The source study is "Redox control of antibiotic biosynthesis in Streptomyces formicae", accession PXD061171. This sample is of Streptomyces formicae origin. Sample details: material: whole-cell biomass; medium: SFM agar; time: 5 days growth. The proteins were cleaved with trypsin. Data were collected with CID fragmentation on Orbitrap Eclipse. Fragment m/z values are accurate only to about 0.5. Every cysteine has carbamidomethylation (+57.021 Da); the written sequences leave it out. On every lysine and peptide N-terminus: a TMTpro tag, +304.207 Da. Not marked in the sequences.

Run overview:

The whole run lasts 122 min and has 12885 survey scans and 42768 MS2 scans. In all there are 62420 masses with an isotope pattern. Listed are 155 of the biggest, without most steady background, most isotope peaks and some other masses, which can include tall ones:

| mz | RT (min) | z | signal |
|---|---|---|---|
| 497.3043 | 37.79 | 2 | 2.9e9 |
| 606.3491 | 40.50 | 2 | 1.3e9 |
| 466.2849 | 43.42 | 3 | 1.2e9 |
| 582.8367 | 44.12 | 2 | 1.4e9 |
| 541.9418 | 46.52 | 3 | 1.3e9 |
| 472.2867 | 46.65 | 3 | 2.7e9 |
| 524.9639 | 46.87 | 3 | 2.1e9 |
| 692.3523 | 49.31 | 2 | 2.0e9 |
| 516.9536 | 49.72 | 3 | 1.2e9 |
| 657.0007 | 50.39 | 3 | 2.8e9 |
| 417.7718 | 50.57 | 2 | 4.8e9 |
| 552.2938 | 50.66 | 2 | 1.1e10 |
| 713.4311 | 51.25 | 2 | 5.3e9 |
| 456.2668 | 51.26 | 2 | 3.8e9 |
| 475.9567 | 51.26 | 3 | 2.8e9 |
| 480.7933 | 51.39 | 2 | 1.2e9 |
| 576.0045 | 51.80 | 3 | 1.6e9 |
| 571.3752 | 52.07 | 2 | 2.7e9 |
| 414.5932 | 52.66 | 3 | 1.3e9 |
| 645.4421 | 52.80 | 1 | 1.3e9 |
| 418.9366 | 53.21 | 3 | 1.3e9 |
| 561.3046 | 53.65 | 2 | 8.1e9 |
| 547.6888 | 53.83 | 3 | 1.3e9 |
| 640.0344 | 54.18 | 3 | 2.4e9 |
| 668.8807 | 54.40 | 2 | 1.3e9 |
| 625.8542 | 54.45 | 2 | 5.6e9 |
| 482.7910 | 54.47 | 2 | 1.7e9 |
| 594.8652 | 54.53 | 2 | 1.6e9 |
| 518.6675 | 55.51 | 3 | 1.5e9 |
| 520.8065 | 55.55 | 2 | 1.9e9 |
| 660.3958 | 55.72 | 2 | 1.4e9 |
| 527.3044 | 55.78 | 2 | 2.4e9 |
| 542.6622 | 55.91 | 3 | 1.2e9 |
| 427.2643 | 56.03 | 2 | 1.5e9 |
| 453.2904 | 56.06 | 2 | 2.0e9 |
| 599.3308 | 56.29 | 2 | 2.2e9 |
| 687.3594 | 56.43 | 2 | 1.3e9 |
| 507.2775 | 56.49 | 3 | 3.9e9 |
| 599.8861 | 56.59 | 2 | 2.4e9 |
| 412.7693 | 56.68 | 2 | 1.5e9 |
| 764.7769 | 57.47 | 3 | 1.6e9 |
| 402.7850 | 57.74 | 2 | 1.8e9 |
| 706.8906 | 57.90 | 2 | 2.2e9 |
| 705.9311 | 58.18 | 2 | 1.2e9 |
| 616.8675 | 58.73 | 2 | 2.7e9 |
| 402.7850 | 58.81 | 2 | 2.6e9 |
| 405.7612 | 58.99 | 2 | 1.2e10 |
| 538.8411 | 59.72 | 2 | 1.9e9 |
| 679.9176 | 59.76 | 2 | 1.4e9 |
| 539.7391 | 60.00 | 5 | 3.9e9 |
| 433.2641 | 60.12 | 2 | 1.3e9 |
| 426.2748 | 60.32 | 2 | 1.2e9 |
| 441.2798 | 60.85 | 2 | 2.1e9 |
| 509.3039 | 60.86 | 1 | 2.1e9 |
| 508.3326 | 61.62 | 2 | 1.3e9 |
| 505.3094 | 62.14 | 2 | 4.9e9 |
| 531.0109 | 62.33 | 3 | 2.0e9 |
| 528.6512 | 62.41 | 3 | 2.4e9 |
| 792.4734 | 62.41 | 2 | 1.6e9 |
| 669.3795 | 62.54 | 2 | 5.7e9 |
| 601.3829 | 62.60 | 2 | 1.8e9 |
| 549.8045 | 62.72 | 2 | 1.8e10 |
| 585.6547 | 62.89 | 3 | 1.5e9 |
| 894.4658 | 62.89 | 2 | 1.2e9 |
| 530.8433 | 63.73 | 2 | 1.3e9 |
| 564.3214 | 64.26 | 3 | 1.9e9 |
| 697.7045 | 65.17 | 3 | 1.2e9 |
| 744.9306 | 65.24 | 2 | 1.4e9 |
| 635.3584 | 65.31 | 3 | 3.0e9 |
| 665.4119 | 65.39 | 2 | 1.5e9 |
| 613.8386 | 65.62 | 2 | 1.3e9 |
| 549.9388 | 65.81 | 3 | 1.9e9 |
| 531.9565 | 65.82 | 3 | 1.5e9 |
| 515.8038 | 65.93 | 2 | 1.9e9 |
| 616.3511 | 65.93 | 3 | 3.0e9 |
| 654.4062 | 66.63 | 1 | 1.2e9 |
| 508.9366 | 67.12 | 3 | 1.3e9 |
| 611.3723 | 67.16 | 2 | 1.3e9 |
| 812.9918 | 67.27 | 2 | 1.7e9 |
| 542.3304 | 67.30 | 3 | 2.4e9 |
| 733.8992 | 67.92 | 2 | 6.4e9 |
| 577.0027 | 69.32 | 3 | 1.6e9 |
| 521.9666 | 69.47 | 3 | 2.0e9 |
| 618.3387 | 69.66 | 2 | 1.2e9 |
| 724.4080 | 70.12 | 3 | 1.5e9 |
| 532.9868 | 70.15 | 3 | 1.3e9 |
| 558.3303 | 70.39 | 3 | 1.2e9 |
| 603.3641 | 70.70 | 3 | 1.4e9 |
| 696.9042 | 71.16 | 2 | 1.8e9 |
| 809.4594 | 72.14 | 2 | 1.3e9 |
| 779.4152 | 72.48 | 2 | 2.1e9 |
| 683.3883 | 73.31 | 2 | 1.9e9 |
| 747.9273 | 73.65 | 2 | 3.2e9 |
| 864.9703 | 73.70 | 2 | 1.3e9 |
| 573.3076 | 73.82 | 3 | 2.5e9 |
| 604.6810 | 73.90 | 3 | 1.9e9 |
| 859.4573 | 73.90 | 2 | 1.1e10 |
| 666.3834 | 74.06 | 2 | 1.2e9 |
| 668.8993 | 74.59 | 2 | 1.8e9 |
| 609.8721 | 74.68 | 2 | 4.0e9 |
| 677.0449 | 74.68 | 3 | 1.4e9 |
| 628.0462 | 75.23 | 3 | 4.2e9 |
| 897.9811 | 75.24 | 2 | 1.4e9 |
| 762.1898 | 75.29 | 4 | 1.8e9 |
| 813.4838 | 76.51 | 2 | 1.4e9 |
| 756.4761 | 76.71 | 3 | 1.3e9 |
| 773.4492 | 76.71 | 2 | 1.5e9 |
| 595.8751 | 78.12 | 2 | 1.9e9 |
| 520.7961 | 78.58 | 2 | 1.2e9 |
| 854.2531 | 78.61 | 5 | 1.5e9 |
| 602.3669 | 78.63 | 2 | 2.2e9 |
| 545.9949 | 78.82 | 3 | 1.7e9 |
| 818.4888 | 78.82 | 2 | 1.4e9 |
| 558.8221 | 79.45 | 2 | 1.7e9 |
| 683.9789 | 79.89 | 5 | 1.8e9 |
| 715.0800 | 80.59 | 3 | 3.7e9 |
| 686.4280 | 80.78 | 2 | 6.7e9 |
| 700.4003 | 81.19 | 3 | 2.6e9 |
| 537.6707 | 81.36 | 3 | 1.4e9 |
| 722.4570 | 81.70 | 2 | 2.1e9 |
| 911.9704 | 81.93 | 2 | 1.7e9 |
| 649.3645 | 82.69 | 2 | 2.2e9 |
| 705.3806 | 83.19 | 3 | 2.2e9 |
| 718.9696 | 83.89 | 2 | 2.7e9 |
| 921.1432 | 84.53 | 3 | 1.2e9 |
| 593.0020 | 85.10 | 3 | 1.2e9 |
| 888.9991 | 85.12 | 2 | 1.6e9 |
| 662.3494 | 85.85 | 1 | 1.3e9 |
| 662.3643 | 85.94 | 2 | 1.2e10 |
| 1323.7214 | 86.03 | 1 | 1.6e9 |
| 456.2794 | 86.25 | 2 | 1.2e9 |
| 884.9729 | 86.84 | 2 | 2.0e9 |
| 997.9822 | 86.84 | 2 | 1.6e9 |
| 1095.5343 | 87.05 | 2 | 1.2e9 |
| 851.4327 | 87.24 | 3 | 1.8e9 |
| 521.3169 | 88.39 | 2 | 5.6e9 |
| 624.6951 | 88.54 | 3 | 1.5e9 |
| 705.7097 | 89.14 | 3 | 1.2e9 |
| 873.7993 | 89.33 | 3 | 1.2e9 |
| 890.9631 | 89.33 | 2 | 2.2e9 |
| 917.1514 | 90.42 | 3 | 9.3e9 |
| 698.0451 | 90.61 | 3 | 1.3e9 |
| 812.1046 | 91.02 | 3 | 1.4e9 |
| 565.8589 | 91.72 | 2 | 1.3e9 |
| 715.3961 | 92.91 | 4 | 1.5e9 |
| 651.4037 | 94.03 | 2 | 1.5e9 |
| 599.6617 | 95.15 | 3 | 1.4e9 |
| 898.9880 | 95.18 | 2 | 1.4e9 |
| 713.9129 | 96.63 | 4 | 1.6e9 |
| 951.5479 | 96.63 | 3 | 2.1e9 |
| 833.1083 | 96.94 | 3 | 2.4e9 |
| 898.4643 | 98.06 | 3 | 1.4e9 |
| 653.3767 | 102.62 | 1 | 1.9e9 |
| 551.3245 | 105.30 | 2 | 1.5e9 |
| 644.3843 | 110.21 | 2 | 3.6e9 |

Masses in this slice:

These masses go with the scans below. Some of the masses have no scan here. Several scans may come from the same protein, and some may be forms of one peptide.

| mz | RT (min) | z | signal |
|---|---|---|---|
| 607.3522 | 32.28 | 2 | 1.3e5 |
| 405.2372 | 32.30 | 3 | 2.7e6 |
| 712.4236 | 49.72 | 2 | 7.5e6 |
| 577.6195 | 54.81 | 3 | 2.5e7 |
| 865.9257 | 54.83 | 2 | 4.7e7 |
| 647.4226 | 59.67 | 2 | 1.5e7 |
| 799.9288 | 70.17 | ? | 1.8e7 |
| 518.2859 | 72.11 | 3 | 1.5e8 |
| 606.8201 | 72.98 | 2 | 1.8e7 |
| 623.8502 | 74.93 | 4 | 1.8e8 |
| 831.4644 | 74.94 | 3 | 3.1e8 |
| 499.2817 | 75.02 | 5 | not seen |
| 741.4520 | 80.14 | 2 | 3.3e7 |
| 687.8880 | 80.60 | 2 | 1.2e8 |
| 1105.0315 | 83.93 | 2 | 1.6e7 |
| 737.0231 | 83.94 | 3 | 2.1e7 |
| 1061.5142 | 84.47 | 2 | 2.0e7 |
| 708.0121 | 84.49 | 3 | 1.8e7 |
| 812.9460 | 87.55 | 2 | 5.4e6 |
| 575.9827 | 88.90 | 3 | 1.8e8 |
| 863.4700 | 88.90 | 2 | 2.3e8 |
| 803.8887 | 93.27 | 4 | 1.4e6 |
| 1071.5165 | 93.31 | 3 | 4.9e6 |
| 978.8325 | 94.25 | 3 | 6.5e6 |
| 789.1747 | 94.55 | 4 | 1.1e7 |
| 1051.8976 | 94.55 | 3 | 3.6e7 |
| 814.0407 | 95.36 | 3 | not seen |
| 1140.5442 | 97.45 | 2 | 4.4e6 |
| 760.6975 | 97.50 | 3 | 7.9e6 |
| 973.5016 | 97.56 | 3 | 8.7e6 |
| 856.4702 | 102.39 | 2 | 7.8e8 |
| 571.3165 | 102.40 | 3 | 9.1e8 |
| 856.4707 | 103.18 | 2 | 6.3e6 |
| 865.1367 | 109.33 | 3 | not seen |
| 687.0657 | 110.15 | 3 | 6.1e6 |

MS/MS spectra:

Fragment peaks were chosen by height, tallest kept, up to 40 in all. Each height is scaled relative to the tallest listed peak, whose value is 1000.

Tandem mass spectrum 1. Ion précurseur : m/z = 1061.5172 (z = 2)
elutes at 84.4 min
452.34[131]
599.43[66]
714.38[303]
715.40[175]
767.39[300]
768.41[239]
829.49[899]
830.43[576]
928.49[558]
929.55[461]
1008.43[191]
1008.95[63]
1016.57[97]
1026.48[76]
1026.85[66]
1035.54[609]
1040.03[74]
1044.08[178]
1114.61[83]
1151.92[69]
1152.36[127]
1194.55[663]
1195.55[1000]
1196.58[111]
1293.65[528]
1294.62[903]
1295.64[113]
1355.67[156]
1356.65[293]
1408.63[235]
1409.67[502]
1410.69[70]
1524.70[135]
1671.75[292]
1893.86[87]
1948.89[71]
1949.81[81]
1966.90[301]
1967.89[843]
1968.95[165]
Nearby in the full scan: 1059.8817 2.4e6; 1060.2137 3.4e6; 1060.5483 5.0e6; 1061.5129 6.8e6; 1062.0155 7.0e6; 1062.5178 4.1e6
Ions assigned: 829.49 [b4], 1194.55 [y11], 830.43 [b4 13C], 928.49 [b5], 1293.65 [y12], 714.38 [b3], 767.39 [y6], 1408.63 [y13], 715.40 [b3 13C], 1355.67 [b10], 452.34 [b1], 599.43 [b2]
ID: FFDDVPTGGDVYCVAR
Est. probability: 90%
Source protein: O-methyltransferase (KY5_6675, A0A291QJR9)

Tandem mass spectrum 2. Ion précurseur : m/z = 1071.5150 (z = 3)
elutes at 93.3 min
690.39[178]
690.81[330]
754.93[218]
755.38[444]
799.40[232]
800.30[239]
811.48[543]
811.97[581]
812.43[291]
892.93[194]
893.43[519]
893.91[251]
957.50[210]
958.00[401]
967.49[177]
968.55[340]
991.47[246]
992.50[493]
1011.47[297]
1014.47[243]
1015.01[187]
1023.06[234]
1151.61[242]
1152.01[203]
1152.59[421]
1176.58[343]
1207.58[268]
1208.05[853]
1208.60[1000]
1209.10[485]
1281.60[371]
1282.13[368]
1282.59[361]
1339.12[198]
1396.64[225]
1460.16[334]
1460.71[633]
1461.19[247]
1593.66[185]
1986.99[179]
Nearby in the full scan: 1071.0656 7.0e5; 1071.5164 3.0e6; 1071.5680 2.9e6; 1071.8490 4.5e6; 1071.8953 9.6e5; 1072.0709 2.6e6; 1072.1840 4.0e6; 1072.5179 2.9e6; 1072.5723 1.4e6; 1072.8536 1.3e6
Ions assigned: 1208.05 [b19 2+], 811.48 [b13 2+], 893.43 [b14 2+], 755.38 [b12 2+], 1281.60 [b20 2+], 1460.16 [b24 2+], 690.81 [b11 2+], 1014.47 [b16 2+ or y17-H2O 2+], 799.40 [y7], 957.50 [b15 2+], 967.49 [a7]
ID: QAAEHPGTALVEIYQNCNIFNDGAFE
Est. probability: 90%
Source protein: 2-oxoglutarate oxidoreductase, beta subunit (KY5_4743c, A0A291QDI2)

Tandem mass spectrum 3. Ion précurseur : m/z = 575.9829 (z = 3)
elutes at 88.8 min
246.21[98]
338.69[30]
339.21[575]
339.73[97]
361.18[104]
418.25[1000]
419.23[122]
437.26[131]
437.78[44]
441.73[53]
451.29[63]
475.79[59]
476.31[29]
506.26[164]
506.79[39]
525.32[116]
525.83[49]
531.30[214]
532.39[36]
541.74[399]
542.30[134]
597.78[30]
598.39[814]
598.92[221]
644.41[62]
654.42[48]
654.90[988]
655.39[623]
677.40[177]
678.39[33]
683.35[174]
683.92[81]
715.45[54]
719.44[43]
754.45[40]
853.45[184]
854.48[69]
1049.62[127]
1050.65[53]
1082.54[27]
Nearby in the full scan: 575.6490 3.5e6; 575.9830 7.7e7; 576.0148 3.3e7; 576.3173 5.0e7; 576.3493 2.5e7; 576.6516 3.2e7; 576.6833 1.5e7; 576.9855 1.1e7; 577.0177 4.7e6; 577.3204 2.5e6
Ions assigned: 418.25 [y4], 654.90 [b9 2+], 598.39 [b8 2+], 541.74 [b7 2+], 531.30 [y5], 683.35 [b10 2+], 506.26 [b6 2+], 419.23 [y4 13C], 361.18 [y3], 246.21 [y2], 644.41 [y6], 715.45 [y7], 441.73 [b5 2+], 719.44 [b4], 532.39 [y5 13C], 1082.54 [b7]
ID: TLAEYEALLGDAR
Est. probability: 99%
Source protein: O-methyltransferase (KY5_6675, A0A291QJR9)

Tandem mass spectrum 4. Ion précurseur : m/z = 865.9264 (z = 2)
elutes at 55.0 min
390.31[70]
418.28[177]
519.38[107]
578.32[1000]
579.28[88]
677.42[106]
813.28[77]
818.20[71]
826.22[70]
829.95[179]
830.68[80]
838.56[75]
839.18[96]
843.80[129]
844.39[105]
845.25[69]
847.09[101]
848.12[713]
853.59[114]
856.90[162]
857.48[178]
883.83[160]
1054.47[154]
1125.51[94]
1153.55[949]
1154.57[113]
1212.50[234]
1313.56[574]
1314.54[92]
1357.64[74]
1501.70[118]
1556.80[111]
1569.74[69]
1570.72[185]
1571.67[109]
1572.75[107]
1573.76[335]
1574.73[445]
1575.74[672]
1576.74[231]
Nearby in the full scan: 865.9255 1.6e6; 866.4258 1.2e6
Ions assigned: 578.32 [y5], 1153.55 [b8], 1313.56 [y12], 1212.50 [y11], 418.28 [b1], 856.90 [precursor-H2O 2+], 1054.47 [y9], 1154.57 [b8 13C], 1556.80 [b12], 519.38 [b2], 677.42 [b4], 1125.51 [y10], 1314.54 [y12 13C], 579.28 [y5 13C], 1357.64 [b10], 390.31 [a1]
ID: LTSASNCDGFQAR
Est. probability: 99%
Source protein: Serine--tRNA ligase (serS, A0A291QC04)

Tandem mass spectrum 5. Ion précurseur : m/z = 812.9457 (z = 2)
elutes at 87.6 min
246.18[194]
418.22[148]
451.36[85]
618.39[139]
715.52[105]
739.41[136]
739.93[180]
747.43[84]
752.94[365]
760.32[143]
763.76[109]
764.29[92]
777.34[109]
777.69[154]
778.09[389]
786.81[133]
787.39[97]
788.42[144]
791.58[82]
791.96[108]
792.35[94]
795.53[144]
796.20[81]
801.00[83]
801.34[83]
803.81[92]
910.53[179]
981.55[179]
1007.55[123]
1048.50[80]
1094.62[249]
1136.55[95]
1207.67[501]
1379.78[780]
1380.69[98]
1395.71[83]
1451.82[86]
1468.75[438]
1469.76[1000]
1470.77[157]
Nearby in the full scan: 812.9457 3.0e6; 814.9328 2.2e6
Compared with scan 3, this peptide measures about 101.05 Da lighter. Recurring here: scan 3's y2, y4 and y7. Moved by the same mass: scan 3's b4 to 618.39 (b3 here), b7 to 981.55 (b6 here).
Ions assigned: 1379.78 [b10], 1207.67 [y11 or b8], 1094.62 [b7], 246.18 [y2], 981.55 [b6], 910.53 [b5], 418.22 [y4], 618.39 [b3], 1007.55 [y9], 715.52 [y7], 1380.69 [b10 13C], 1136.55 [y10], 803.81 [precursor-H2O 2+]
ID: LAEYEALLGDAR
Est. probability: 99%
Source protein: O-methyltransferase (KY5_6675, A0A291QJR9)

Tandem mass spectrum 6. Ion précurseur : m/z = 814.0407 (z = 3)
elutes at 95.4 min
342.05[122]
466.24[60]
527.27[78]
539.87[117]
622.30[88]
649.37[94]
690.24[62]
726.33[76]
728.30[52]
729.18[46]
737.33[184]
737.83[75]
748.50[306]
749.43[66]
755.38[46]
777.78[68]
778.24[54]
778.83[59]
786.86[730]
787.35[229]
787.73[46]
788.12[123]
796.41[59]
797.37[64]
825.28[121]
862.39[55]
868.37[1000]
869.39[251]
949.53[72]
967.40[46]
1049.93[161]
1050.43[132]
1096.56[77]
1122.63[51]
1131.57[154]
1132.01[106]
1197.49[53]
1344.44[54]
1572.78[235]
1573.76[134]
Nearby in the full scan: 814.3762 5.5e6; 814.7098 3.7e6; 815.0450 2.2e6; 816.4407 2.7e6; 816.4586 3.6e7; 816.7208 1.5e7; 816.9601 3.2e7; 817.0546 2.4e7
Ions assigned: 868.37 [y8], 786.86 [b12 2+], 748.50 [b4], 869.39 [y8 13C], 1572.78 [b12], 737.33 [b11 2+], 1049.93 [b18 2+], 1131.57 [b19 2+], 1573.76 [b12 13C], 342.05 [y2], 649.37 [b3], 622.30 [b9 2+], 1096.56 [b8], 949.53 [b7], 749.43 [b4 13C], 862.39 [b6], 1344.44 [y12], 1197.49 [y11], 728.30 [b11-H2O 2+], 1122.63 [b19-H2O 2+], 967.40 [y9]
ID: CALVGGSFFDDVPTGGDVYC
Est. probability: 90%
Source protein: O-methyltransferase (KY5_6675, A0A291QJR9)

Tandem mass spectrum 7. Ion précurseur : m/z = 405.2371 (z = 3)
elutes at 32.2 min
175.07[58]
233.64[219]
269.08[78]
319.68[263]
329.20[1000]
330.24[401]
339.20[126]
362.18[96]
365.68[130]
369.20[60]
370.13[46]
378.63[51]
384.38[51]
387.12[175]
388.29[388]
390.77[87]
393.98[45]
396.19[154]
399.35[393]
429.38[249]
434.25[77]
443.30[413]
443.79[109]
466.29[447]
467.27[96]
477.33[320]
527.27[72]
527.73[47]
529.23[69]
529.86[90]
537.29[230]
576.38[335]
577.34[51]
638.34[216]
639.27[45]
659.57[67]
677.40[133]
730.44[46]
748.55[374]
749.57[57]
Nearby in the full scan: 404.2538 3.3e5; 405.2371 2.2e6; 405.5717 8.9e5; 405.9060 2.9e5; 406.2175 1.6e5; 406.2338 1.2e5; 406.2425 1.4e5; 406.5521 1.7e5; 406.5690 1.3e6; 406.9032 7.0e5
Ions assigned: 329.20 [y3], 466.29 [y4], 443.30 [b6 2+], 399.35 [precursor-H2O 3+], 748.55 [b5], 576.38 [b3], 477.33 [b2], 319.68 [y6 2+], 537.29 [y5], 233.64 [y4 2+], 638.34 [y6], 396.19 [y8-NH3 2+ or y8-H2O 2+], 677.40 [b4], 365.68 [b5-H2O 2+], 339.20 [b4 2+], 467.27 [y4 13C], 269.08 [y5 2+], 434.25 [b6-H2O 2+], 369.20 [y7 2+], 175.07 [y1], 749.57 [b5 13C], 577.34 [b3 13C], 730.44 [b5-H2O], 639.27 [y6 13C]
ID: TAVTAHPGR
Est. probability: 99%
Source protein: Putative non-ribosomal peptide synthetase (KY5_0489c, A0A291Q1X0)

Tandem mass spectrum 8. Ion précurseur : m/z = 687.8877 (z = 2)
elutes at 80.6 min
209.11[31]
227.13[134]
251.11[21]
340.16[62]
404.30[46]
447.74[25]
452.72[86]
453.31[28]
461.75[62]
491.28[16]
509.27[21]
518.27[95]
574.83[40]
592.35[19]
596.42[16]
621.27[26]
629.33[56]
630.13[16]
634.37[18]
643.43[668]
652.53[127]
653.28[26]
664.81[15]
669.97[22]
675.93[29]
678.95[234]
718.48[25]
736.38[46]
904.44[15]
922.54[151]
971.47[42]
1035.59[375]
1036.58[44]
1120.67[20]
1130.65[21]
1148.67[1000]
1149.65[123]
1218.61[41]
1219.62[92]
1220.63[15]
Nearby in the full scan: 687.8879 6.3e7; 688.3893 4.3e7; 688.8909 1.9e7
Ions assigned: 1148.67 [b8], 643.43 [b9 2+], 1035.59 [b7], 678.95 [precursor-H2O 2+], 922.54 [b6], 227.13 [y2], 1149.65 [b8 13C], 340.16 [y3], 736.38 [b5], 404.30 [b1], 1036.58 [b7 13C], 971.47 [y9], 209.11 [y2-H2O], 453.31 [y4], 718.48 [b5-H2O], 1130.65 [b8-H2O], 592.35 [b3], 491.28 [b2], 904.44 [b6-H2O]
ID: VSTGSWLIHA
Est. probability: 99%
Source protein: O-methyltransferase (KY5_6675, A0A291QJR9)

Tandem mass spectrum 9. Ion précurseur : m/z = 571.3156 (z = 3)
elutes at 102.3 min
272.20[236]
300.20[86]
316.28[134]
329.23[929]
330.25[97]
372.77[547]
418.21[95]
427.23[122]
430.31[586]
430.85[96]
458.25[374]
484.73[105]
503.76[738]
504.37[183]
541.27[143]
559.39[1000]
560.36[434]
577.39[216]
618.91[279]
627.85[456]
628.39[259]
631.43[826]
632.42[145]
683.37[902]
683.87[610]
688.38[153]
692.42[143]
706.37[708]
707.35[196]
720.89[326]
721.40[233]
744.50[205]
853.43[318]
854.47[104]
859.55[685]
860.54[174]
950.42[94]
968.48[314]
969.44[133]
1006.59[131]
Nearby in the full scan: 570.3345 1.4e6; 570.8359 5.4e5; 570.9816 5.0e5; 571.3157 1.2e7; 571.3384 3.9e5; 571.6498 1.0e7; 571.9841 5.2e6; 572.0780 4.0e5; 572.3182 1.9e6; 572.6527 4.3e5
Ions assigned: 559.39 [y5], 329.23 [y3], 683.37 [b10-H2O 2+], 631.43 [b4], 503.76 [b7 2+], 706.37 [y6], 859.55 [b6], 430.31 [b6 2+], 627.85 [b9 2+], 458.25 [y4], 720.89 [b11 2+], 853.43 [y7], 968.48 [y8], 618.91 [b9-H2O 2+], 272.20 [y2], 744.50 [b5], 707.35 [y6 13C], 860.54 [b6 13C], 688.38 [y6-H2O], 632.42 [b4 13C], 692.42 [b10 2+], 541.27 [y9 2+ or y5-H2O], 316.28 [b4 2+], 969.44 [y8 13C], 1006.59 [b7], 427.23 [y7 2+], 484.73 [y8 2+], 854.47 [y7 13C], 418.21 [y7-H2O 2+], 950.42 [y8-H2O]
ID: ALAALDFFTEGPR
Est. probability: 99%
Source protein: O-methyltransferase (KY5_6675, A0A291QJR9)

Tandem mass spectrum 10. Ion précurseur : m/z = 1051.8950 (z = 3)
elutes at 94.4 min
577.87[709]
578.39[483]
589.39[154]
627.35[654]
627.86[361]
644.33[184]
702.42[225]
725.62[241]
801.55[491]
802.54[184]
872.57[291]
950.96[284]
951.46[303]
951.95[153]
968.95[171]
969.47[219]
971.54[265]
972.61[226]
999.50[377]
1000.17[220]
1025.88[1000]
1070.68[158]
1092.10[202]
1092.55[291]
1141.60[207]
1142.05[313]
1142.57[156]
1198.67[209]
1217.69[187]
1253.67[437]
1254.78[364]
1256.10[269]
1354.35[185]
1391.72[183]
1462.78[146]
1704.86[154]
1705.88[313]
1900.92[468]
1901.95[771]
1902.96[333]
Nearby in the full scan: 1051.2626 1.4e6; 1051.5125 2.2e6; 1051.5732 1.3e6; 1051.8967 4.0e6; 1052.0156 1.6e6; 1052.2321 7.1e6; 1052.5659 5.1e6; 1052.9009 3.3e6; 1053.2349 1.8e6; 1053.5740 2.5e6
Ions assigned: 577.87 [b8 2+], 801.55 [b5], 1900.92 [y18], 1253.67 [b9], 1254.78 [b9 13C], 627.86 [b9 2+], 1142.05 [b19 2+], 951.46 [y18 2+], 872.57 [y8], 1092.55 [b18 2+], 1256.10 [b21 2+], 971.54 [y9], 725.62 [b11 2+], 702.42 [b4], 969.47 [b16 2+], 1217.69 [y11], 802.54 [b5 13C], 644.33 [y6], 1391.72 [b24 2+], 1070.68 [y10], 1704.86 [y16], 589.39 [b3]
ID: LGNIVHTDVPVGGEEDFVVLDTIGTPR
Est. probability: 90%
Source protein: Serine--tRNA ligase (serS, A0A291QC04)

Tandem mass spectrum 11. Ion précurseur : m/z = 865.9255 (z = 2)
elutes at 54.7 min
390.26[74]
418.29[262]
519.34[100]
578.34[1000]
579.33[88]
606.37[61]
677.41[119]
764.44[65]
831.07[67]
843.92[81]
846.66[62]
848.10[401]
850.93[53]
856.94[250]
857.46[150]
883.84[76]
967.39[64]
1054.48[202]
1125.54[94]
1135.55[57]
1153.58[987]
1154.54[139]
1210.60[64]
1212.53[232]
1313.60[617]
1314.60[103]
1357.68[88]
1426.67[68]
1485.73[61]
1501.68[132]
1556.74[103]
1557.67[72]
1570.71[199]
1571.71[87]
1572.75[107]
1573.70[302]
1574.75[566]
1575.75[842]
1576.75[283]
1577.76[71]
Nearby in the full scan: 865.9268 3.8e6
The same precursor as scan 4 and at about the same time. Shared peaks include that scan's b8, b10, b12, y5, y9, y10, y11 and y12.
Ions assigned: 578.34 [y5], 1153.58 [b8], 1313.60 [y12], 418.29 [b1], 856.94 [precursor-H2O 2+], 1212.53 [y11], 1054.48 [y9], 1154.54 [b8 13C], 677.41 [b4], 1556.74 [b12], 1314.60 [y12 13C], 519.34 [b2], 1125.54 [y10], 579.33 [y5 13C], 1357.68 [b10], 390.26 [a1], 1557.67 [b12 13C], 764.44 [b5], 1210.60 [b9], 967.39 [y8], 1485.73 [b11], 606.37 [b3], 1135.55 [b8-H2O]
ID: LTSASNCDGFQAR
Est. probability: 99%
Source protein: Serine--tRNA ligase (serS, A0A291QC04)

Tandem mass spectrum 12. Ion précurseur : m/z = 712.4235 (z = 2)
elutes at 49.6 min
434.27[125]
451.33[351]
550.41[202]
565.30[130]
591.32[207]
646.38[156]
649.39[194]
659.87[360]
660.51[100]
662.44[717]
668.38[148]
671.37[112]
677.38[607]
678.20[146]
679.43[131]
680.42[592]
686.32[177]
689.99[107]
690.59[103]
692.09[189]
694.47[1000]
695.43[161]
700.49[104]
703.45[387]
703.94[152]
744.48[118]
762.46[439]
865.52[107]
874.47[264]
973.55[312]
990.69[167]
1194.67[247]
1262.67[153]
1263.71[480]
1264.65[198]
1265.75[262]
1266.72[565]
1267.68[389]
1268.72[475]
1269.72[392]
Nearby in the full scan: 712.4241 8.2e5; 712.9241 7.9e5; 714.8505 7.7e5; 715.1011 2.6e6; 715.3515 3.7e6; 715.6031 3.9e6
Ions assigned: 662.44 [y3], 762.46 [b5], 703.45 [precursor-H2O 2+], 451.33 [y1], 973.55 [b7], 649.39 [b4], 990.69 [y7], 565.30 [y2], 434.27 [b1], 744.48 [b5-H2O]
ID: EGGTIPNK
Est. probability: 98%
Source protein: Putative sugar transporter sugar binding protein (KY5_5359, A0A291QFS3)

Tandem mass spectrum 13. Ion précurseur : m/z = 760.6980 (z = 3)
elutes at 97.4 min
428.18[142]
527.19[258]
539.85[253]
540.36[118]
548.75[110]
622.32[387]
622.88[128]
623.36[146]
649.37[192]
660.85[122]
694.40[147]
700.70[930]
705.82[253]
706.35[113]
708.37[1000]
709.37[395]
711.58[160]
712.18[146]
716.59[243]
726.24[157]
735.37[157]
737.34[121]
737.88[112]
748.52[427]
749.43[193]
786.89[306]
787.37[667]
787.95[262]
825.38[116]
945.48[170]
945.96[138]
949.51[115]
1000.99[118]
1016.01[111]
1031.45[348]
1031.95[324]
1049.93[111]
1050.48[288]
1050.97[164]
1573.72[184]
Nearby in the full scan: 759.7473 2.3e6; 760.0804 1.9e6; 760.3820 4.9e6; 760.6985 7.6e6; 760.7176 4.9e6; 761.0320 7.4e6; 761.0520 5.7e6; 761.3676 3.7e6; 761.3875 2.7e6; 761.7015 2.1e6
Relative to scan 6, the neutral mass is about 160.03 Da lighter. Shared peaks include that scan's b3, b4, b7, b9 2+ and b11 2+. Shifted by that mass: scan 6's y8 to 708.37 (y7 here).
Ions assigned: 708.37 [y7], 787.37 [b12 2+], 748.52 [b4], 709.37 [y7 13C], 622.32 [b9 2+], 1050.48 [b18 2+], 749.43 [b4 13C], 649.37 [b3], 737.34 [b11 2+], 949.51 [b7]
ID: CALVGGSFFDDVPTGGDVY
Est. probability: 60%
Source protein: O-methyltransferase (KY5_6675, A0A291QJR9), if the peptide is right

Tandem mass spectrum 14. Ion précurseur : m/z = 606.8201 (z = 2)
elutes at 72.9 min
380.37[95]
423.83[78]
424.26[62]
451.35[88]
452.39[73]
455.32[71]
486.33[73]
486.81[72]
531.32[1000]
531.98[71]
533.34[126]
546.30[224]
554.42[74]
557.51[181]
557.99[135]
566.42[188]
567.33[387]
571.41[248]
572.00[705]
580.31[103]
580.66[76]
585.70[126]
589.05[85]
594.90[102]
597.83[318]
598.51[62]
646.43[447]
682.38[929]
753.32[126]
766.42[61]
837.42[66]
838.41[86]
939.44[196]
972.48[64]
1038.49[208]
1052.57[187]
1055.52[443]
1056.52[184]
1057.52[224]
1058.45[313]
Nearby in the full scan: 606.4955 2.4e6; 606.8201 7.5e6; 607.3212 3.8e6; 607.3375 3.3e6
Ions assigned: 531.32 [y4], 682.38 [b3], 646.43 [y5], 567.33 [b2], 597.83 [precursor-H2O 2+], 1038.49 [b6], 939.44 [b5], 753.32 [b4], 424.26 [a1]
ID: FDDAWVR
Est. probability: 99%
Source protein: Uncharacterized protein (KY5_6550c, A0A291QJ28)

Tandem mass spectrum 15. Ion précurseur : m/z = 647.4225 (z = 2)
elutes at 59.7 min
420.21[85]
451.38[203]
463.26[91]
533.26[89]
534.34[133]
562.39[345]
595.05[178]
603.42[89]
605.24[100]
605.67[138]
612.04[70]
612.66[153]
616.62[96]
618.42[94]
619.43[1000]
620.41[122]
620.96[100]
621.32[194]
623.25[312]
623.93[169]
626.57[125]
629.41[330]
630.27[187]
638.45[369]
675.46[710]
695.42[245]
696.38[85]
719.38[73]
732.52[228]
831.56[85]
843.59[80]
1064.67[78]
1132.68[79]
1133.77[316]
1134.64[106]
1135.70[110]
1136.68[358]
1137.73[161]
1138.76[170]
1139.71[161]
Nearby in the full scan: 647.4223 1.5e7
Ions assigned: 619.43 [y3], 675.46 [b4], 638.45 [precursor-H2O 2+], 562.39 [b3], 732.52 [y4], 451.38 [y1], 534.34 [a3], 620.41 [y3 13C], 463.26 [b2], 831.56 [y5], 843.59 [b6]
ID: GTVLPAK
Est. probability: 95%
Source protein: Branched-chain amino acid transport ATP-binding protein LivG (KY5_1967, A0A291Q666)

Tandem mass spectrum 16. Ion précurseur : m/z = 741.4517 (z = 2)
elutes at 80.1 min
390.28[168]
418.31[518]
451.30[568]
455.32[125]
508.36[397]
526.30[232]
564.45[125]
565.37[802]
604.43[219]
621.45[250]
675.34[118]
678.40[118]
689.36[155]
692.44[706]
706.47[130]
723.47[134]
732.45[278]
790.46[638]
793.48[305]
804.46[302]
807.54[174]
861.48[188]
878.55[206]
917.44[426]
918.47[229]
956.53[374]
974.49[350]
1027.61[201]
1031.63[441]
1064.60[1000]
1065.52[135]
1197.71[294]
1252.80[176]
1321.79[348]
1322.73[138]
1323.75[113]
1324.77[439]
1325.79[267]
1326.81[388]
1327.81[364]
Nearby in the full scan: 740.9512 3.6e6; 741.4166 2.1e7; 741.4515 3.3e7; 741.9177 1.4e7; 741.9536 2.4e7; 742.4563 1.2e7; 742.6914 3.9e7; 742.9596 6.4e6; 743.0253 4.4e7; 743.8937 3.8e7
Ions assigned: 1064.60 [y7], 692.44 [y4], 790.46 [b4], 451.30 [y1], 418.31 [b1], 1031.63 [b7], 732.45 [precursor-H2O 2+], 621.45 [y3], 604.43 [b2], 878.55 [y6], 861.48 [b5], 807.54 [y5], 390.28 [a1], 1065.52 [y7 13C], 564.45 [y2], 675.34 [b3]
ID: IWADAGIK
Est. probability: 99%
Source protein: Putative sugar transporter sugar binding protein (KY5_5359, A0A291QFS3)

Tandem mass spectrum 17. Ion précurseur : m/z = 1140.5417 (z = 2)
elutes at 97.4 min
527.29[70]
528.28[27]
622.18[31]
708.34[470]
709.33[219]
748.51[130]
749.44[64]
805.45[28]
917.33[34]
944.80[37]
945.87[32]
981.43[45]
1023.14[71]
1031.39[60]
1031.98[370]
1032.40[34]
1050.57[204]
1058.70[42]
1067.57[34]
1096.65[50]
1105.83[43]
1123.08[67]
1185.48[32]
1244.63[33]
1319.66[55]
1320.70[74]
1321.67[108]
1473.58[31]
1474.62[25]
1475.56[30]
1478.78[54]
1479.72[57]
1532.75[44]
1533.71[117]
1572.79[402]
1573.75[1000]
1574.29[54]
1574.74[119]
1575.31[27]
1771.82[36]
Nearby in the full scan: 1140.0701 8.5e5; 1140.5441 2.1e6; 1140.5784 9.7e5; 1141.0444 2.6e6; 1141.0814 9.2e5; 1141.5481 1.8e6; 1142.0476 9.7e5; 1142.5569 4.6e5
Relative to scan 6, the neutral mass is about 160.03 Da lighter. Recurring here: that scan's b4, b8 and b12. Shifted by that mass: that scan's y8 to 708.34 (y7 here).
Ions assigned: 708.34 [y7], 1572.79 [b12], 709.33 [y7 13C], 748.51 [b4], 749.44 [b4 13C], 1096.65 [b8], 1532.75 [y15], 1475.56 [y14], 805.45 [b5]
ID: CALVGGSFFDDVPTGGDVY
Est. probability: 80%
Source protein: O-methyltransferase (KY5_6675, A0A291QJR9), if the peptide is right

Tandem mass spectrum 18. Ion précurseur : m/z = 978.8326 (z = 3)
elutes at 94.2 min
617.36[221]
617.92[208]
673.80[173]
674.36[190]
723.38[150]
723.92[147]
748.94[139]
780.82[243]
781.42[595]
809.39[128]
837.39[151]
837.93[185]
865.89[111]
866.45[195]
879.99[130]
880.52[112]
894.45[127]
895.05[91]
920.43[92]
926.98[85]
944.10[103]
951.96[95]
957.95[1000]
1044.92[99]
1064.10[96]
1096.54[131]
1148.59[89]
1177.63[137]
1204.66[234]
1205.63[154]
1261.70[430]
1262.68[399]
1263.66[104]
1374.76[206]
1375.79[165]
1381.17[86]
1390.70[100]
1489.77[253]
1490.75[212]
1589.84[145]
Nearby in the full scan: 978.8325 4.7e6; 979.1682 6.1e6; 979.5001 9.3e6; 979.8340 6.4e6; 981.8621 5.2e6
Ions assigned: 1261.70 [y13], 1262.68 [y13 13C], 1489.77 [y15], 780.82 [b11 2+], 1204.66 [y12], 617.36 [b8 2+], 1490.75 [y15 13C], 1374.76 [y14], 866.45 [b5], 673.80 [b9 2+], 1375.79 [y14 13C], 837.39 [b12 2+], 723.38 [b10 2+], 1177.63 [y23 2+], 1096.54 [b7], 809.39 [b4], 894.45 [b14 2+], 865.89 [b13 2+], 1044.92 [b18 2+], 920.43 [y18 2+], 1381.17 [b24 2+]
ID: M(+15.99)ELDGTEHLVDLGGGDGAFVELALR
Est. probability: 99%
Source protein: O-methyltransferase (KY5_6675, A0A291QJR9)

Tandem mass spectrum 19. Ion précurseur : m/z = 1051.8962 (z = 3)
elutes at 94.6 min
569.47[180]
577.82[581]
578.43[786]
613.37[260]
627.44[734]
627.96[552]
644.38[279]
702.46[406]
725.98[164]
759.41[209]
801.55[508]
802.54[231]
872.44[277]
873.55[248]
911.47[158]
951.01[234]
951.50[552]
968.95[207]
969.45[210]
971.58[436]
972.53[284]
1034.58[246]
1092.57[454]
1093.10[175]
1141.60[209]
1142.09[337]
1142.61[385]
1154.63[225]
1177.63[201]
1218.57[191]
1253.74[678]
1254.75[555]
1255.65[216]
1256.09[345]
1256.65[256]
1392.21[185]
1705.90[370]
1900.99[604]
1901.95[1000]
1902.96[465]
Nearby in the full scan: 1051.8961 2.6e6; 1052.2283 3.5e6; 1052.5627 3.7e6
Same precursor as scan 10 and at about the same time. Recurring here: that scan's b16 2+, b19 2+, b21 2+, y6, y8, y9, y18 and y18 2+.
Ions assigned: 627.44 [b9 2+], 1253.74 [b9], 1900.99 [y18], 577.82 [b8 2+], 1254.75 [b9 13C], 801.55 [b5], 971.58 [y9], 702.46 [b4], 1256.09 [b21 2+], 1142.09 [b19 2+], 972.53 [y9 13C], 644.38 [y6], 872.44 [y8], 951.01 [y18 2+], 802.54 [b5 13C], 1154.63 [b8], 969.45 [b16 2+], 759.41 [y7], 911.47 [b15 2+]
ID: LGNIVHTDVPVGGEEDFVVLDTIGTPR
Est. probability: 90%
Source protein: Serine--tRNA ligase (serS, A0A291QC04)

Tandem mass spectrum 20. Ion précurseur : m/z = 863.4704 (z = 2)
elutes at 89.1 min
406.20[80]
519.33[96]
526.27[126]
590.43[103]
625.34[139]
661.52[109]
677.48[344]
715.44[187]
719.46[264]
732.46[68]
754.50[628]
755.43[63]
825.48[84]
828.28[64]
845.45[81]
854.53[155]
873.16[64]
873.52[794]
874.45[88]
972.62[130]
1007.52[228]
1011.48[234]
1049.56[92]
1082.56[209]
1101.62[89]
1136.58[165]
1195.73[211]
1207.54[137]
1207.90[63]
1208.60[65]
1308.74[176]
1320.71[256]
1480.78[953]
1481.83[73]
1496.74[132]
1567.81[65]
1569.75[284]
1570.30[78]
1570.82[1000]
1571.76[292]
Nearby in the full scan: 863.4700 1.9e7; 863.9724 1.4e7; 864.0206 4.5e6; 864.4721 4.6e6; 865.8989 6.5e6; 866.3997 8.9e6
Same neutral mass as scan 3, in a different charge state and at about the same time. Shared peaks include that scan's b4, b7 and y7.
Ions assigned: 1480.78 [b11], 719.46 [b4], 1320.71 [y12], 1011.48 [b6], 1007.52 [y9], 1195.73 [b8], 1082.56 [b7], 715.44 [y7], 1308.74 [b9], 1136.58 [y10], 1207.54 [y11], 590.43 [b3], 519.33 [b2], 406.20 [b1], 1481.83 [b11 13C]
ID: TLAEYEALLGDAR
Est. probability: 99%
Source protein: O-methyltransferase (KY5_6675, A0A291QJR9)

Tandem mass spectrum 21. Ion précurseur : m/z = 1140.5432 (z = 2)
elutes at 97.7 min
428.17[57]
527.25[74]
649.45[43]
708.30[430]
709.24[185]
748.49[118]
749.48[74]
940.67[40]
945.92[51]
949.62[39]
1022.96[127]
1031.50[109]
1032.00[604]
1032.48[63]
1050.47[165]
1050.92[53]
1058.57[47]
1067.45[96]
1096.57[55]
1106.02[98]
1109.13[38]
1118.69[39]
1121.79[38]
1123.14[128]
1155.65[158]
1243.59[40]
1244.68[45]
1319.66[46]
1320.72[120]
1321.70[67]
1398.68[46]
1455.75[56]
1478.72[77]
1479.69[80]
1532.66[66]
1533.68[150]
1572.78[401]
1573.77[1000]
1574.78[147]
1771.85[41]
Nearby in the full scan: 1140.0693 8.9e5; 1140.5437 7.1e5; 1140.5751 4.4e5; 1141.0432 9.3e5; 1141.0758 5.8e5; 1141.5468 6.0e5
Compared with scan 6, the neutral mass is about 160.03 Da lighter. Recurring here: that scan's b3, b4, b7, b8 and b12. Moved by the same mass: scan 6's y8 to 708.30 (y7 here).
Ions assigned: 708.30 [y7], 1572.78 [b12], 709.24 [y7 13C], 748.49 [b4], 749.48 [b4 13C], 1532.66 [y15], 1455.75 [b11-H2O], 1096.57 [b8], 649.45 [b3], 1243.59 [b9], 949.62 [b7]
ID: CALVGGSFFDDVPTGGDVY
Est. probability: 90%
Source protein: O-methyltransferase (KY5_6675, A0A291QJR9)

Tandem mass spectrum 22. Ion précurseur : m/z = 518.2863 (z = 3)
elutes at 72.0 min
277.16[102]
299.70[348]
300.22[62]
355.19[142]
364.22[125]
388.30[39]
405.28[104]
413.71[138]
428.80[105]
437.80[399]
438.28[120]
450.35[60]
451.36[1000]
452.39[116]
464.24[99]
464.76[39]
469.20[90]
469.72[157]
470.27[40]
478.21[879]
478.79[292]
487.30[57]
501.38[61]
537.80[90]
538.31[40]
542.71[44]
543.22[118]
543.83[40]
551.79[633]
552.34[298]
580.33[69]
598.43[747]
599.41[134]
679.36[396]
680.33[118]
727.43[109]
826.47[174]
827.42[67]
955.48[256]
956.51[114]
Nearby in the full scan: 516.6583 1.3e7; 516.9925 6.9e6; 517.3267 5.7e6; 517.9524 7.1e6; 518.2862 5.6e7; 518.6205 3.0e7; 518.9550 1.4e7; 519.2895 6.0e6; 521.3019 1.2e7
Ions assigned: none made
ID: no reliable match

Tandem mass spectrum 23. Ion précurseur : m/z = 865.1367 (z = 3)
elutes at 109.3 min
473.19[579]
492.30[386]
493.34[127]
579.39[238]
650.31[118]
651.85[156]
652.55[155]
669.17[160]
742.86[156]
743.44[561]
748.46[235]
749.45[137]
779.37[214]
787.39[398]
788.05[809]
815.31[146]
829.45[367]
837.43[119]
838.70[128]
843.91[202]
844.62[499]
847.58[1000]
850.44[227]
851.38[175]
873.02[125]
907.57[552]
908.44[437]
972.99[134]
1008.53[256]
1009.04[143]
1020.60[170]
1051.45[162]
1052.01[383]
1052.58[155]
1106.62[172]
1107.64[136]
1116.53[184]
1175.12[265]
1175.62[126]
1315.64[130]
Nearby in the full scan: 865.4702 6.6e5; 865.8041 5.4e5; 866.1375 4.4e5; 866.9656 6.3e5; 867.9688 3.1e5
Ions assigned: 907.57 [y9], 787.39 [b13 2+], 492.30 [y4], 1052.01 [b19 2+], 1175.12 [b21 2+], 579.39 [y5], 748.46 [b5], 850.44 [y8], 779.37 [y7], 843.91 [b14 2+], 1106.62 [b8], 1020.60 [y10], 651.85 [b10 2+], 749.45 [b5 13C], 1107.64 [b8 13C], 972.99 [b17 2+], 493.34 [y4 13C], 650.31 [y6]
ID: GSLDAPFNPVSLAIGAEASFVAR
Est. probability: 90%
Source protein: 2-oxoglutarate oxidoreductase, beta subunit (KY5_4743c, A0A291QDI2)

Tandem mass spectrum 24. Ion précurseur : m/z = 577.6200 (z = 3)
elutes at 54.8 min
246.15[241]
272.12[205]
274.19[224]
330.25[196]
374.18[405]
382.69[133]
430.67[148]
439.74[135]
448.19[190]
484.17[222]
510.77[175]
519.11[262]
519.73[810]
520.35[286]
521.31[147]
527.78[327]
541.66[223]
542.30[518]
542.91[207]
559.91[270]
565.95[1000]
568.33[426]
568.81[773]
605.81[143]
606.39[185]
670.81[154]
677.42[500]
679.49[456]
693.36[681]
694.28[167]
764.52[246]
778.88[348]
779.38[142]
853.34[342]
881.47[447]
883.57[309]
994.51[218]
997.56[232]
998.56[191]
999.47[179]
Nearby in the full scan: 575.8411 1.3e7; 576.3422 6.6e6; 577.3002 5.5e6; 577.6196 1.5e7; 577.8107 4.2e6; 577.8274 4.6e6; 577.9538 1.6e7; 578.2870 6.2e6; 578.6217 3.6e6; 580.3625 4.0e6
Same neutral mass as scan 11, in a different charge state and at about the same time. Shared peaks include that scan's b3, b4 and b5.
Ions assigned: 519.73 [b7 2+], 693.36 [y6], 677.42 [b4], 679.49 [b10 2+], 568.33 [b8-H2O 2+], 374.18 [y3], 778.88 [b12 2+], 853.34 [y7], 527.78 [y9 2+], 764.52 [b5], 246.15 [y2], 484.17 [y8 2+], 606.39 [b3], 510.77 [b7-H2O 2+], 694.28 [y6 13C], 521.31 [y4], 605.81 [b9 2+], 439.74 [b6 2+], 382.69 [b5 2+]
ID: LTSASNCDGFQAR
Est. probability: 99%
Source protein: Serine--tRNA ligase (serS, A0A291QC04)

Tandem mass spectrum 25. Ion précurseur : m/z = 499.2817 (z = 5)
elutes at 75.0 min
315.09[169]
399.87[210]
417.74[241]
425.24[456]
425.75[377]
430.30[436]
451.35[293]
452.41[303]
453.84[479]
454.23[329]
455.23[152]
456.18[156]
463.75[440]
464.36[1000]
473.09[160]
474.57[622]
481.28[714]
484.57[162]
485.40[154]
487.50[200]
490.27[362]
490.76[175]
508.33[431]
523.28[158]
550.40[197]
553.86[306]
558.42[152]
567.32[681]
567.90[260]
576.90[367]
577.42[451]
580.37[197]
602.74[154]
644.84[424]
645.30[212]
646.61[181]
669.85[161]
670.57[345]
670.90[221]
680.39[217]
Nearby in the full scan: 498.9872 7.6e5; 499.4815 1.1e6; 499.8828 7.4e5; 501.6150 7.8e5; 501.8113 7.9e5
Ions assigned: 567.32 [y7 2+], 474.57 [y6 2+], 508.33 [y2], 644.84 [b5 2+], 451.35 [y1], 680.39 [b6 2+], 580.37 [b4 2+], 602.74 [y8 2+]
ID: KFDCEAWIPTQGK
Est. probability: 99%
Source protein: Serine--tRNA ligase (serS, A0A291QC04)

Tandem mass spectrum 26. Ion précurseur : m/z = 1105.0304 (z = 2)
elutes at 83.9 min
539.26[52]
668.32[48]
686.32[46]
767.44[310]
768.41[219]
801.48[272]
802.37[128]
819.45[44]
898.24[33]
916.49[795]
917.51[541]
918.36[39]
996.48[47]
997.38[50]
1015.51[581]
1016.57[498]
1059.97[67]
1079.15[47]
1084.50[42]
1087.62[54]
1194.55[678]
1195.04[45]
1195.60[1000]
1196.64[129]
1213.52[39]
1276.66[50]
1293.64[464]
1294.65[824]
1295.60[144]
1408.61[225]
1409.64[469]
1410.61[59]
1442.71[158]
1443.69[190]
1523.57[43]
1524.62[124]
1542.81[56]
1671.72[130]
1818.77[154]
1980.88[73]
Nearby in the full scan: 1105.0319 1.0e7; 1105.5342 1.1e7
Against scan 1, this peptide measures about 87.03 Da heavier. Shared peaks include scan 1's y6, y11, y12 and y13. Moved by the same mass: that scan's b1 to 539.26 (b2 here), b2 to 686.32 (b3 here), b3 to 801.48 (b4 here), b4 to 916.49 (b5 here), b5 to 1015.51 (b6 here).
Ions assigned: 1195.60 [b8-H2O], 916.49 [b5], 1194.55 [y11], 1015.51 [b6], 917.51 [b5 13C], 1293.64 [y12], 767.44 [y6], 801.48 [b4], 1408.61 [y13], 1442.71 [b11], 1196.64 [b8-H2O 13C], 802.37 [b4 13C], 539.26 [b2], 1276.66 [y12-NH3], 997.38 [b6-H2O], 996.48 [y9], 686.32 [b3], 1084.50 [a7], 1213.52 [b8]
ID: SFFDDVPTGGDVYCVAR
Est. probability: 99%
Source protein: O-methyltransferase (KY5_6675, A0A291QJR9)

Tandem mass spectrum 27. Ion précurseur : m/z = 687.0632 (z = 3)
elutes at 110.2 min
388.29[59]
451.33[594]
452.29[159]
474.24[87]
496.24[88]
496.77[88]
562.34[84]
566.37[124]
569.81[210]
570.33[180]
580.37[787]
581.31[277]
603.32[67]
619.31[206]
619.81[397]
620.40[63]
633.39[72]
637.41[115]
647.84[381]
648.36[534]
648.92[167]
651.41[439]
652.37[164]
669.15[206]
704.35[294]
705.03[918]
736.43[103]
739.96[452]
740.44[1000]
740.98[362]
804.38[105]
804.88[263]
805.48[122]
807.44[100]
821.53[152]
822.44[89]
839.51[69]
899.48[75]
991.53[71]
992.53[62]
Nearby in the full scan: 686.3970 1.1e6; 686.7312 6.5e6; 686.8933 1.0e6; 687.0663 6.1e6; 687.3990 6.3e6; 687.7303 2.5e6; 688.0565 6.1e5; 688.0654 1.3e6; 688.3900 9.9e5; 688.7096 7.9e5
Ions assigned: 580.37 [y2], 451.33 [y1], 739.96 [b11 2+], 651.41 [y3], 619.81 [b8 2+], 647.84 [b9 2+], 704.35 [b10 2+], 581.31 [y2 13C], 804.88 [b12 2+], 569.81 [b7 2+], 652.37 [y3 13C], 452.29 [y1 13C], 821.53 [y5], 822.44 [y5 13C], 496.24 [b6 2+], 562.34 [y2-H2O], 633.39 [y3-H2O], 991.53 [b6]
ID: AMELLEFVGLAEK selected as M+1
Est. probability: 90%
Source protein: Branched-chain amino acid transport ATP-binding protein LivG (KY5_1967, A0A291Q666)

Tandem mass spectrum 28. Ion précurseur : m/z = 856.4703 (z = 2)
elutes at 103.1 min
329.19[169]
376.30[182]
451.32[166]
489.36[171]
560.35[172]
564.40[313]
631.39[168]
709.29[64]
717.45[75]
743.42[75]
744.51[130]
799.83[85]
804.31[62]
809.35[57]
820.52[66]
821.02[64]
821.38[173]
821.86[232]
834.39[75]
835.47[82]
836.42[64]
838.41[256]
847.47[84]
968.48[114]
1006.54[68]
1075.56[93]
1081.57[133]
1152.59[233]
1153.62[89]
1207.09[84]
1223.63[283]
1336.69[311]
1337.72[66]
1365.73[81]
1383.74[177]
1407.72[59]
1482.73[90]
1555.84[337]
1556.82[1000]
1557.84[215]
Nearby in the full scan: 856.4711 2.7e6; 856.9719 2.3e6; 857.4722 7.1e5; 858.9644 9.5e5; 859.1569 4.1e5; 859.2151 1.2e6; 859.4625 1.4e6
Same neutral mass as scan 9, in a different charge state. Shared peaks include that scan's b4, b5, b7, y3 and y8.
Ions assigned: 1336.69 [y12], 1223.63 [y11], 1152.59 [y10], 376.30 [b1], 1383.74 [b10], 560.35 [b3], 489.36 [b2], 329.19 [y3], 631.39 [b4], 1081.57 [y9], 744.51 [b5], 968.48 [y8], 847.47 [precursor-H2O 2+], 835.47 [y7-H2O], 1365.73 [b10-H2O], 1006.54 [b7], 1337.72 [y12 13C]
ID: ALAALDFFTEGPR
Est. probability: 99%
Source protein: O-methyltransferase (KY5_6675, A0A291QJR9)

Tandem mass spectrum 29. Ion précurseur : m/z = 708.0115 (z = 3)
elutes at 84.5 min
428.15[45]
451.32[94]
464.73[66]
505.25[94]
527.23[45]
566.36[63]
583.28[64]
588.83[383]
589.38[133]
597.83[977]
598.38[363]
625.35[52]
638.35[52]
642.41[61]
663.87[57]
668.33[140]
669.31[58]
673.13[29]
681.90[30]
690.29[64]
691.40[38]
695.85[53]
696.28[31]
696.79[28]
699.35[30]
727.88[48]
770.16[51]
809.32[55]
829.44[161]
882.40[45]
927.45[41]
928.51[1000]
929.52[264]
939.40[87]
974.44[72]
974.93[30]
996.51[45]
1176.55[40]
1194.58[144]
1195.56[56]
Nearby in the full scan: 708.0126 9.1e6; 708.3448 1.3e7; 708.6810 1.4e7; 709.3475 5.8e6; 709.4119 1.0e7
Same neutral mass as scan 1, in a different charge state and at about the same time. Recurring here: scan 1's b4, b5 and y11.
Ions assigned: 928.51 [b5], 597.83 [y11 2+], 588.83 [y11-H2O 2+], 929.52 [b5 13C], 829.44 [b4], 1194.58 [y11], 668.33 [y5], 505.25 [y4], 939.40 [y8], 974.44 [b15 2+], 583.28 [b8-H2O 2+], 1195.56 [y11 13C], 809.32 [b12 2+], 695.85 [y13-H2O 2+], 638.35 [y12-H2O 2+], 727.88 [b11 2+], 882.40 [y7], 996.51 [y9], 1176.55 [y11-H2O]
ID: FFDDVPTGGDVYCVAR
Est. probability: 90%
Source protein: O-methyltransferase (KY5_6675, A0A291QJR9)

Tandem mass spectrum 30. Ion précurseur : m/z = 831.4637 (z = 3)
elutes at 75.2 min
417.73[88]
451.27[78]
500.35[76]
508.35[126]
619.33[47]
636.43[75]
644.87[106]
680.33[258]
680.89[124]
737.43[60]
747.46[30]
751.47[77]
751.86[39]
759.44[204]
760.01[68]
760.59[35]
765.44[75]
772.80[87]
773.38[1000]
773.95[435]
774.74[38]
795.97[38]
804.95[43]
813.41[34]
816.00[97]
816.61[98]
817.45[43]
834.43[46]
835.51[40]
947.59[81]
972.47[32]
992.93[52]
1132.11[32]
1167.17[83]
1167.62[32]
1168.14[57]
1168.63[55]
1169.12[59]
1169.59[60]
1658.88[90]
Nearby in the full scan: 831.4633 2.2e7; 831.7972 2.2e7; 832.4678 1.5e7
The same neutral mass as scan 25, in a different charge state and at about the same time. Recurring here: scan 25's b5 2+, b6 2+, y1 and y2.
Ions assigned: 773.38 [b7 2+], 680.33 [b6 2+], 508.35 [y2], 644.87 [b5 2+], 816.61 [y5-H2O], 1658.88 [b8], 417.73 [y5 2+], 947.59 [y6], 451.27 [y1], 500.35 [b3 2+], 636.43 [y3], 992.93 [b11 2+], 619.33 [y3-NH3], 834.43 [y5], 804.95 [y11 2+], 795.97 [y11-H2O 2+], 747.46 [y10 2+]
ID: KFDCEAWIPTQGK
Est. probability: 99%
Source protein: Serine--tRNA ligase (serS, A0A291QC04)

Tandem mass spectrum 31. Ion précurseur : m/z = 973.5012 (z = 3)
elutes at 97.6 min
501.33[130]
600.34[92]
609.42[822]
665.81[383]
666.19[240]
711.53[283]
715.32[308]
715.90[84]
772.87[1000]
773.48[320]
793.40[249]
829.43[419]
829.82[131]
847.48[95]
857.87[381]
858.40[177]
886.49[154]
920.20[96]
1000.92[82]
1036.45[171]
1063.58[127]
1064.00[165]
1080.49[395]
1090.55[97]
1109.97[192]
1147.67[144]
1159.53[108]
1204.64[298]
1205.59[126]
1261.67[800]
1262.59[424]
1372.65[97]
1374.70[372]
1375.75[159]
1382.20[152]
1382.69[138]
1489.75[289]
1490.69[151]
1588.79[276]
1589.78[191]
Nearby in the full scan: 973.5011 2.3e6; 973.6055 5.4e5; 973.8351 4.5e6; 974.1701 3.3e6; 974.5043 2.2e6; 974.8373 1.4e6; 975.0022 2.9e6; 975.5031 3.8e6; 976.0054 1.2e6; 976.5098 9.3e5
Relative to scan 18, the neutral mass is about 15.99 Da lighter. Recurring here: scan 18's y12, y13, y14, y15 and y18 2+. Moved by the same mass, divided by the ion's charge: that scan's b4 to 793.40, b7 to 1080.49, b8 2+ to 609.42, b9 2+ to 665.81, b10 2+ to 715.32.
Ions assigned: 772.87 [b11 2+], 609.42 [b8 2+], 1261.67 [y13], 1262.59 [y13 13C], 829.43 [b12 2+], 1080.49 [b7], 665.81 [b9 2+], 857.87 [b13 2+], 1374.70 [y14], 715.32 [b10 2+], 1204.64 [y12], 1489.75 [y15], 1588.79 [y16], 793.40 [b4], 1109.97 [b19 2+], 1589.78 [y16 13C], 1036.45 [b18 2+], 1064.00 [y21 2+], 1375.75 [y14 13C], 886.49 [b14 2+], 1490.69 [y15 13C], 1147.67 [y11], 1205.59 [y12 13C], 1159.53 [b20 2+], 1090.55 [y10], 1372.65 [b24 2+], 920.20 [y18 2+], 847.48 [y7], 1000.92 [b17 2+]
ID: MELDGTEHLVDLGGGDGAFVELALR
Est. probability: 99%
Source protein: O-methyltransferase (KY5_6675, A0A291QJR9)

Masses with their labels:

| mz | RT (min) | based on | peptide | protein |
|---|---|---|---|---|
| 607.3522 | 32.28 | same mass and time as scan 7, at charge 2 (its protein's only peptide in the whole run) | TAVTAHPGR | Putative non-ribosomal peptide synthetase (A0A291Q1X0) (rests on one peptide) |
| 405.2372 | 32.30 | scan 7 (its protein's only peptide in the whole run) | TAVTAHPGR | Putative non-ribosomal peptide synthetase (A0A291Q1X0) (rests on one peptide) |
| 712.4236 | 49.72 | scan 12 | EGGTIPNK | Putative sugar transporter sugar binding protein (A0A291QFS3) |
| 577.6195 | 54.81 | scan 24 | LTSASNCDGFQAR | serS |
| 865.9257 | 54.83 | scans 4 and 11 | LTSASNCDGFQAR | serS |
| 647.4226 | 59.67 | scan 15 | GTVLPAK | Branched-chain amino acid transport ATP-binding protein LivG (A0A291Q666) |
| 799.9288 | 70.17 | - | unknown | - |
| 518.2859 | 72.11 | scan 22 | unknown | - |
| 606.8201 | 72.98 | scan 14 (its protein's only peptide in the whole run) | FDDAWVR | Uncharacterized protein (A0A291QJ28) (rests on one peptide) |
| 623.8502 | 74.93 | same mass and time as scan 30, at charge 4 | KFDCEAWIPTQGK | serS |
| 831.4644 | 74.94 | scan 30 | KFDCEAWIPTQGK | serS |
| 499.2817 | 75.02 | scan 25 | KFDCEAWIPTQGK | serS |
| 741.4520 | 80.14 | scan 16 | IWADAGIK | Putative sugar transporter sugar binding protein (A0A291QFS3) |
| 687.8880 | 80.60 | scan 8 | VSTGSWLIHA | O-methyltransferase (A0A291QJR9) |
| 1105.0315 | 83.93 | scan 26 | SFFDDVPTGGDVYCVAR | O-methyltransferase (A0A291QJR9) |
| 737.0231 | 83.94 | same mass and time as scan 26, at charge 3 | SFFDDVPTGGDVYCVAR | O-methyltransferase (A0A291QJR9) |
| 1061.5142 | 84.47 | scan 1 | FFDDVPTGGDVYCVAR | O-methyltransferase (A0A291QJR9) |
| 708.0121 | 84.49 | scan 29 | FFDDVPTGGDVYCVAR | O-methyltransferase (A0A291QJR9) |
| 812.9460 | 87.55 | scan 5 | LAEYEALLGDAR | O-methyltransferase (A0A291QJR9) |
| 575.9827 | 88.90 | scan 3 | TLAEYEALLGDAR | O-methyltransferase (A0A291QJR9) |
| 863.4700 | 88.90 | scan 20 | TLAEYEALLGDAR | O-methyltransferase (A0A291QJR9) |
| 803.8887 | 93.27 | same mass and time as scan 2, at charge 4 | QAAEHPGTALVEIYQNCNIFNDGAFE | 2-oxoglutarate oxidoreductase, beta subunit (A0A291QDI2) |
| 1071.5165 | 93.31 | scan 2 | QAAEHPGTALVEIYQNCNIFNDGAFE | 2-oxoglutarate oxidoreductase, beta subunit (A0A291QDI2) |
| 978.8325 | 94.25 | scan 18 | M(+15.99)ELDGTEHLVDLGGGDGAFVELALR | O-methyltransferase (A0A291QJR9) |
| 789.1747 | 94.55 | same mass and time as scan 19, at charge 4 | LGNIVHTDVPVGGEEDFVVLDTIGTPR | serS |
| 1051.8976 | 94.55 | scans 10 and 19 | LGNIVHTDVPVGGEEDFVVLDTIGTPR | serS |
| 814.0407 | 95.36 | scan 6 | CALVGGSFFDDVPTGGDVYC | O-methyltransferase (A0A291QJR9) |
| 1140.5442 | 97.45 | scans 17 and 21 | CALVGGSFFDDVPTGGDVY | O-methyltransferase (A0A291QJR9) |
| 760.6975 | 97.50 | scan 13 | CALVGGSFFDDVPTGGDVY (uncertain) | O-methyltransferase (A0A291QJR9), if the peptide is right |
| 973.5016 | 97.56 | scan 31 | MELDGTEHLVDLGGGDGAFVELALR | O-methyltransferase (A0A291QJR9) |
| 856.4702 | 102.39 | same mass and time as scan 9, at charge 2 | ALAALDFFTEGPR | O-methyltransferase (A0A291QJR9) |
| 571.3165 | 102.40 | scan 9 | ALAALDFFTEGPR | O-methyltransferase (A0A291QJR9) |
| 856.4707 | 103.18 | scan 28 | ALAALDFFTEGPR | O-methyltransferase (A0A291QJR9) |
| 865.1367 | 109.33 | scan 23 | GSLDAPFNPVSLAIGAEASFVAR | 2-oxoglutarate oxidoreductase, beta subunit (A0A291QDI2) |
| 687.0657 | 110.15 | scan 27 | AMELLEFVGLAEK selected as M+1 | Branched-chain amino acid transport ATP-binding protein LivG (A0A291Q666) |

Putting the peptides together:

- Scans 1, 3, 5, 6, 8, 9, 18, 20, 21, 26, 28, 29 and 31: 9 peptides of O-methyltransferase (KY5_6675, A0A291QJR9). These scans cover residues 13-22, 62-74, 164-188, 220-242 and 301-313 of its 341 residues. Scans 13 and 17 may belong here too.
- Scans 2 and 23: 2 peptides of 2-oxoglutarate oxidoreductase, beta subunit (KY5_4743c, A0A291QDI2). These scans cover residues 173-195 and 210-235 of its 363 residues.
- Scans 4, 10, 11, 19, 24, 25 and 30: 3 peptides of Serine--tRNA ligase (serS, A0A291QC04). These scans cover residues 102-128, 333-345 and 349-361 of its 425 residues.
- Scans 12 and 16: 2 peptides of Putative sugar transporter sugar binding protein (KY5_5359, A0A291QFS3). These scans cover residues 159-166 and 343-350 of its 424 residues.
- Scans 15 and 27: 2 peptides of Branched-chain amino acid transport ATP-binding protein LivG (KY5_1967, A0A291Q666). These scans cover residues 81-87 and 148-160 of its 273 residues.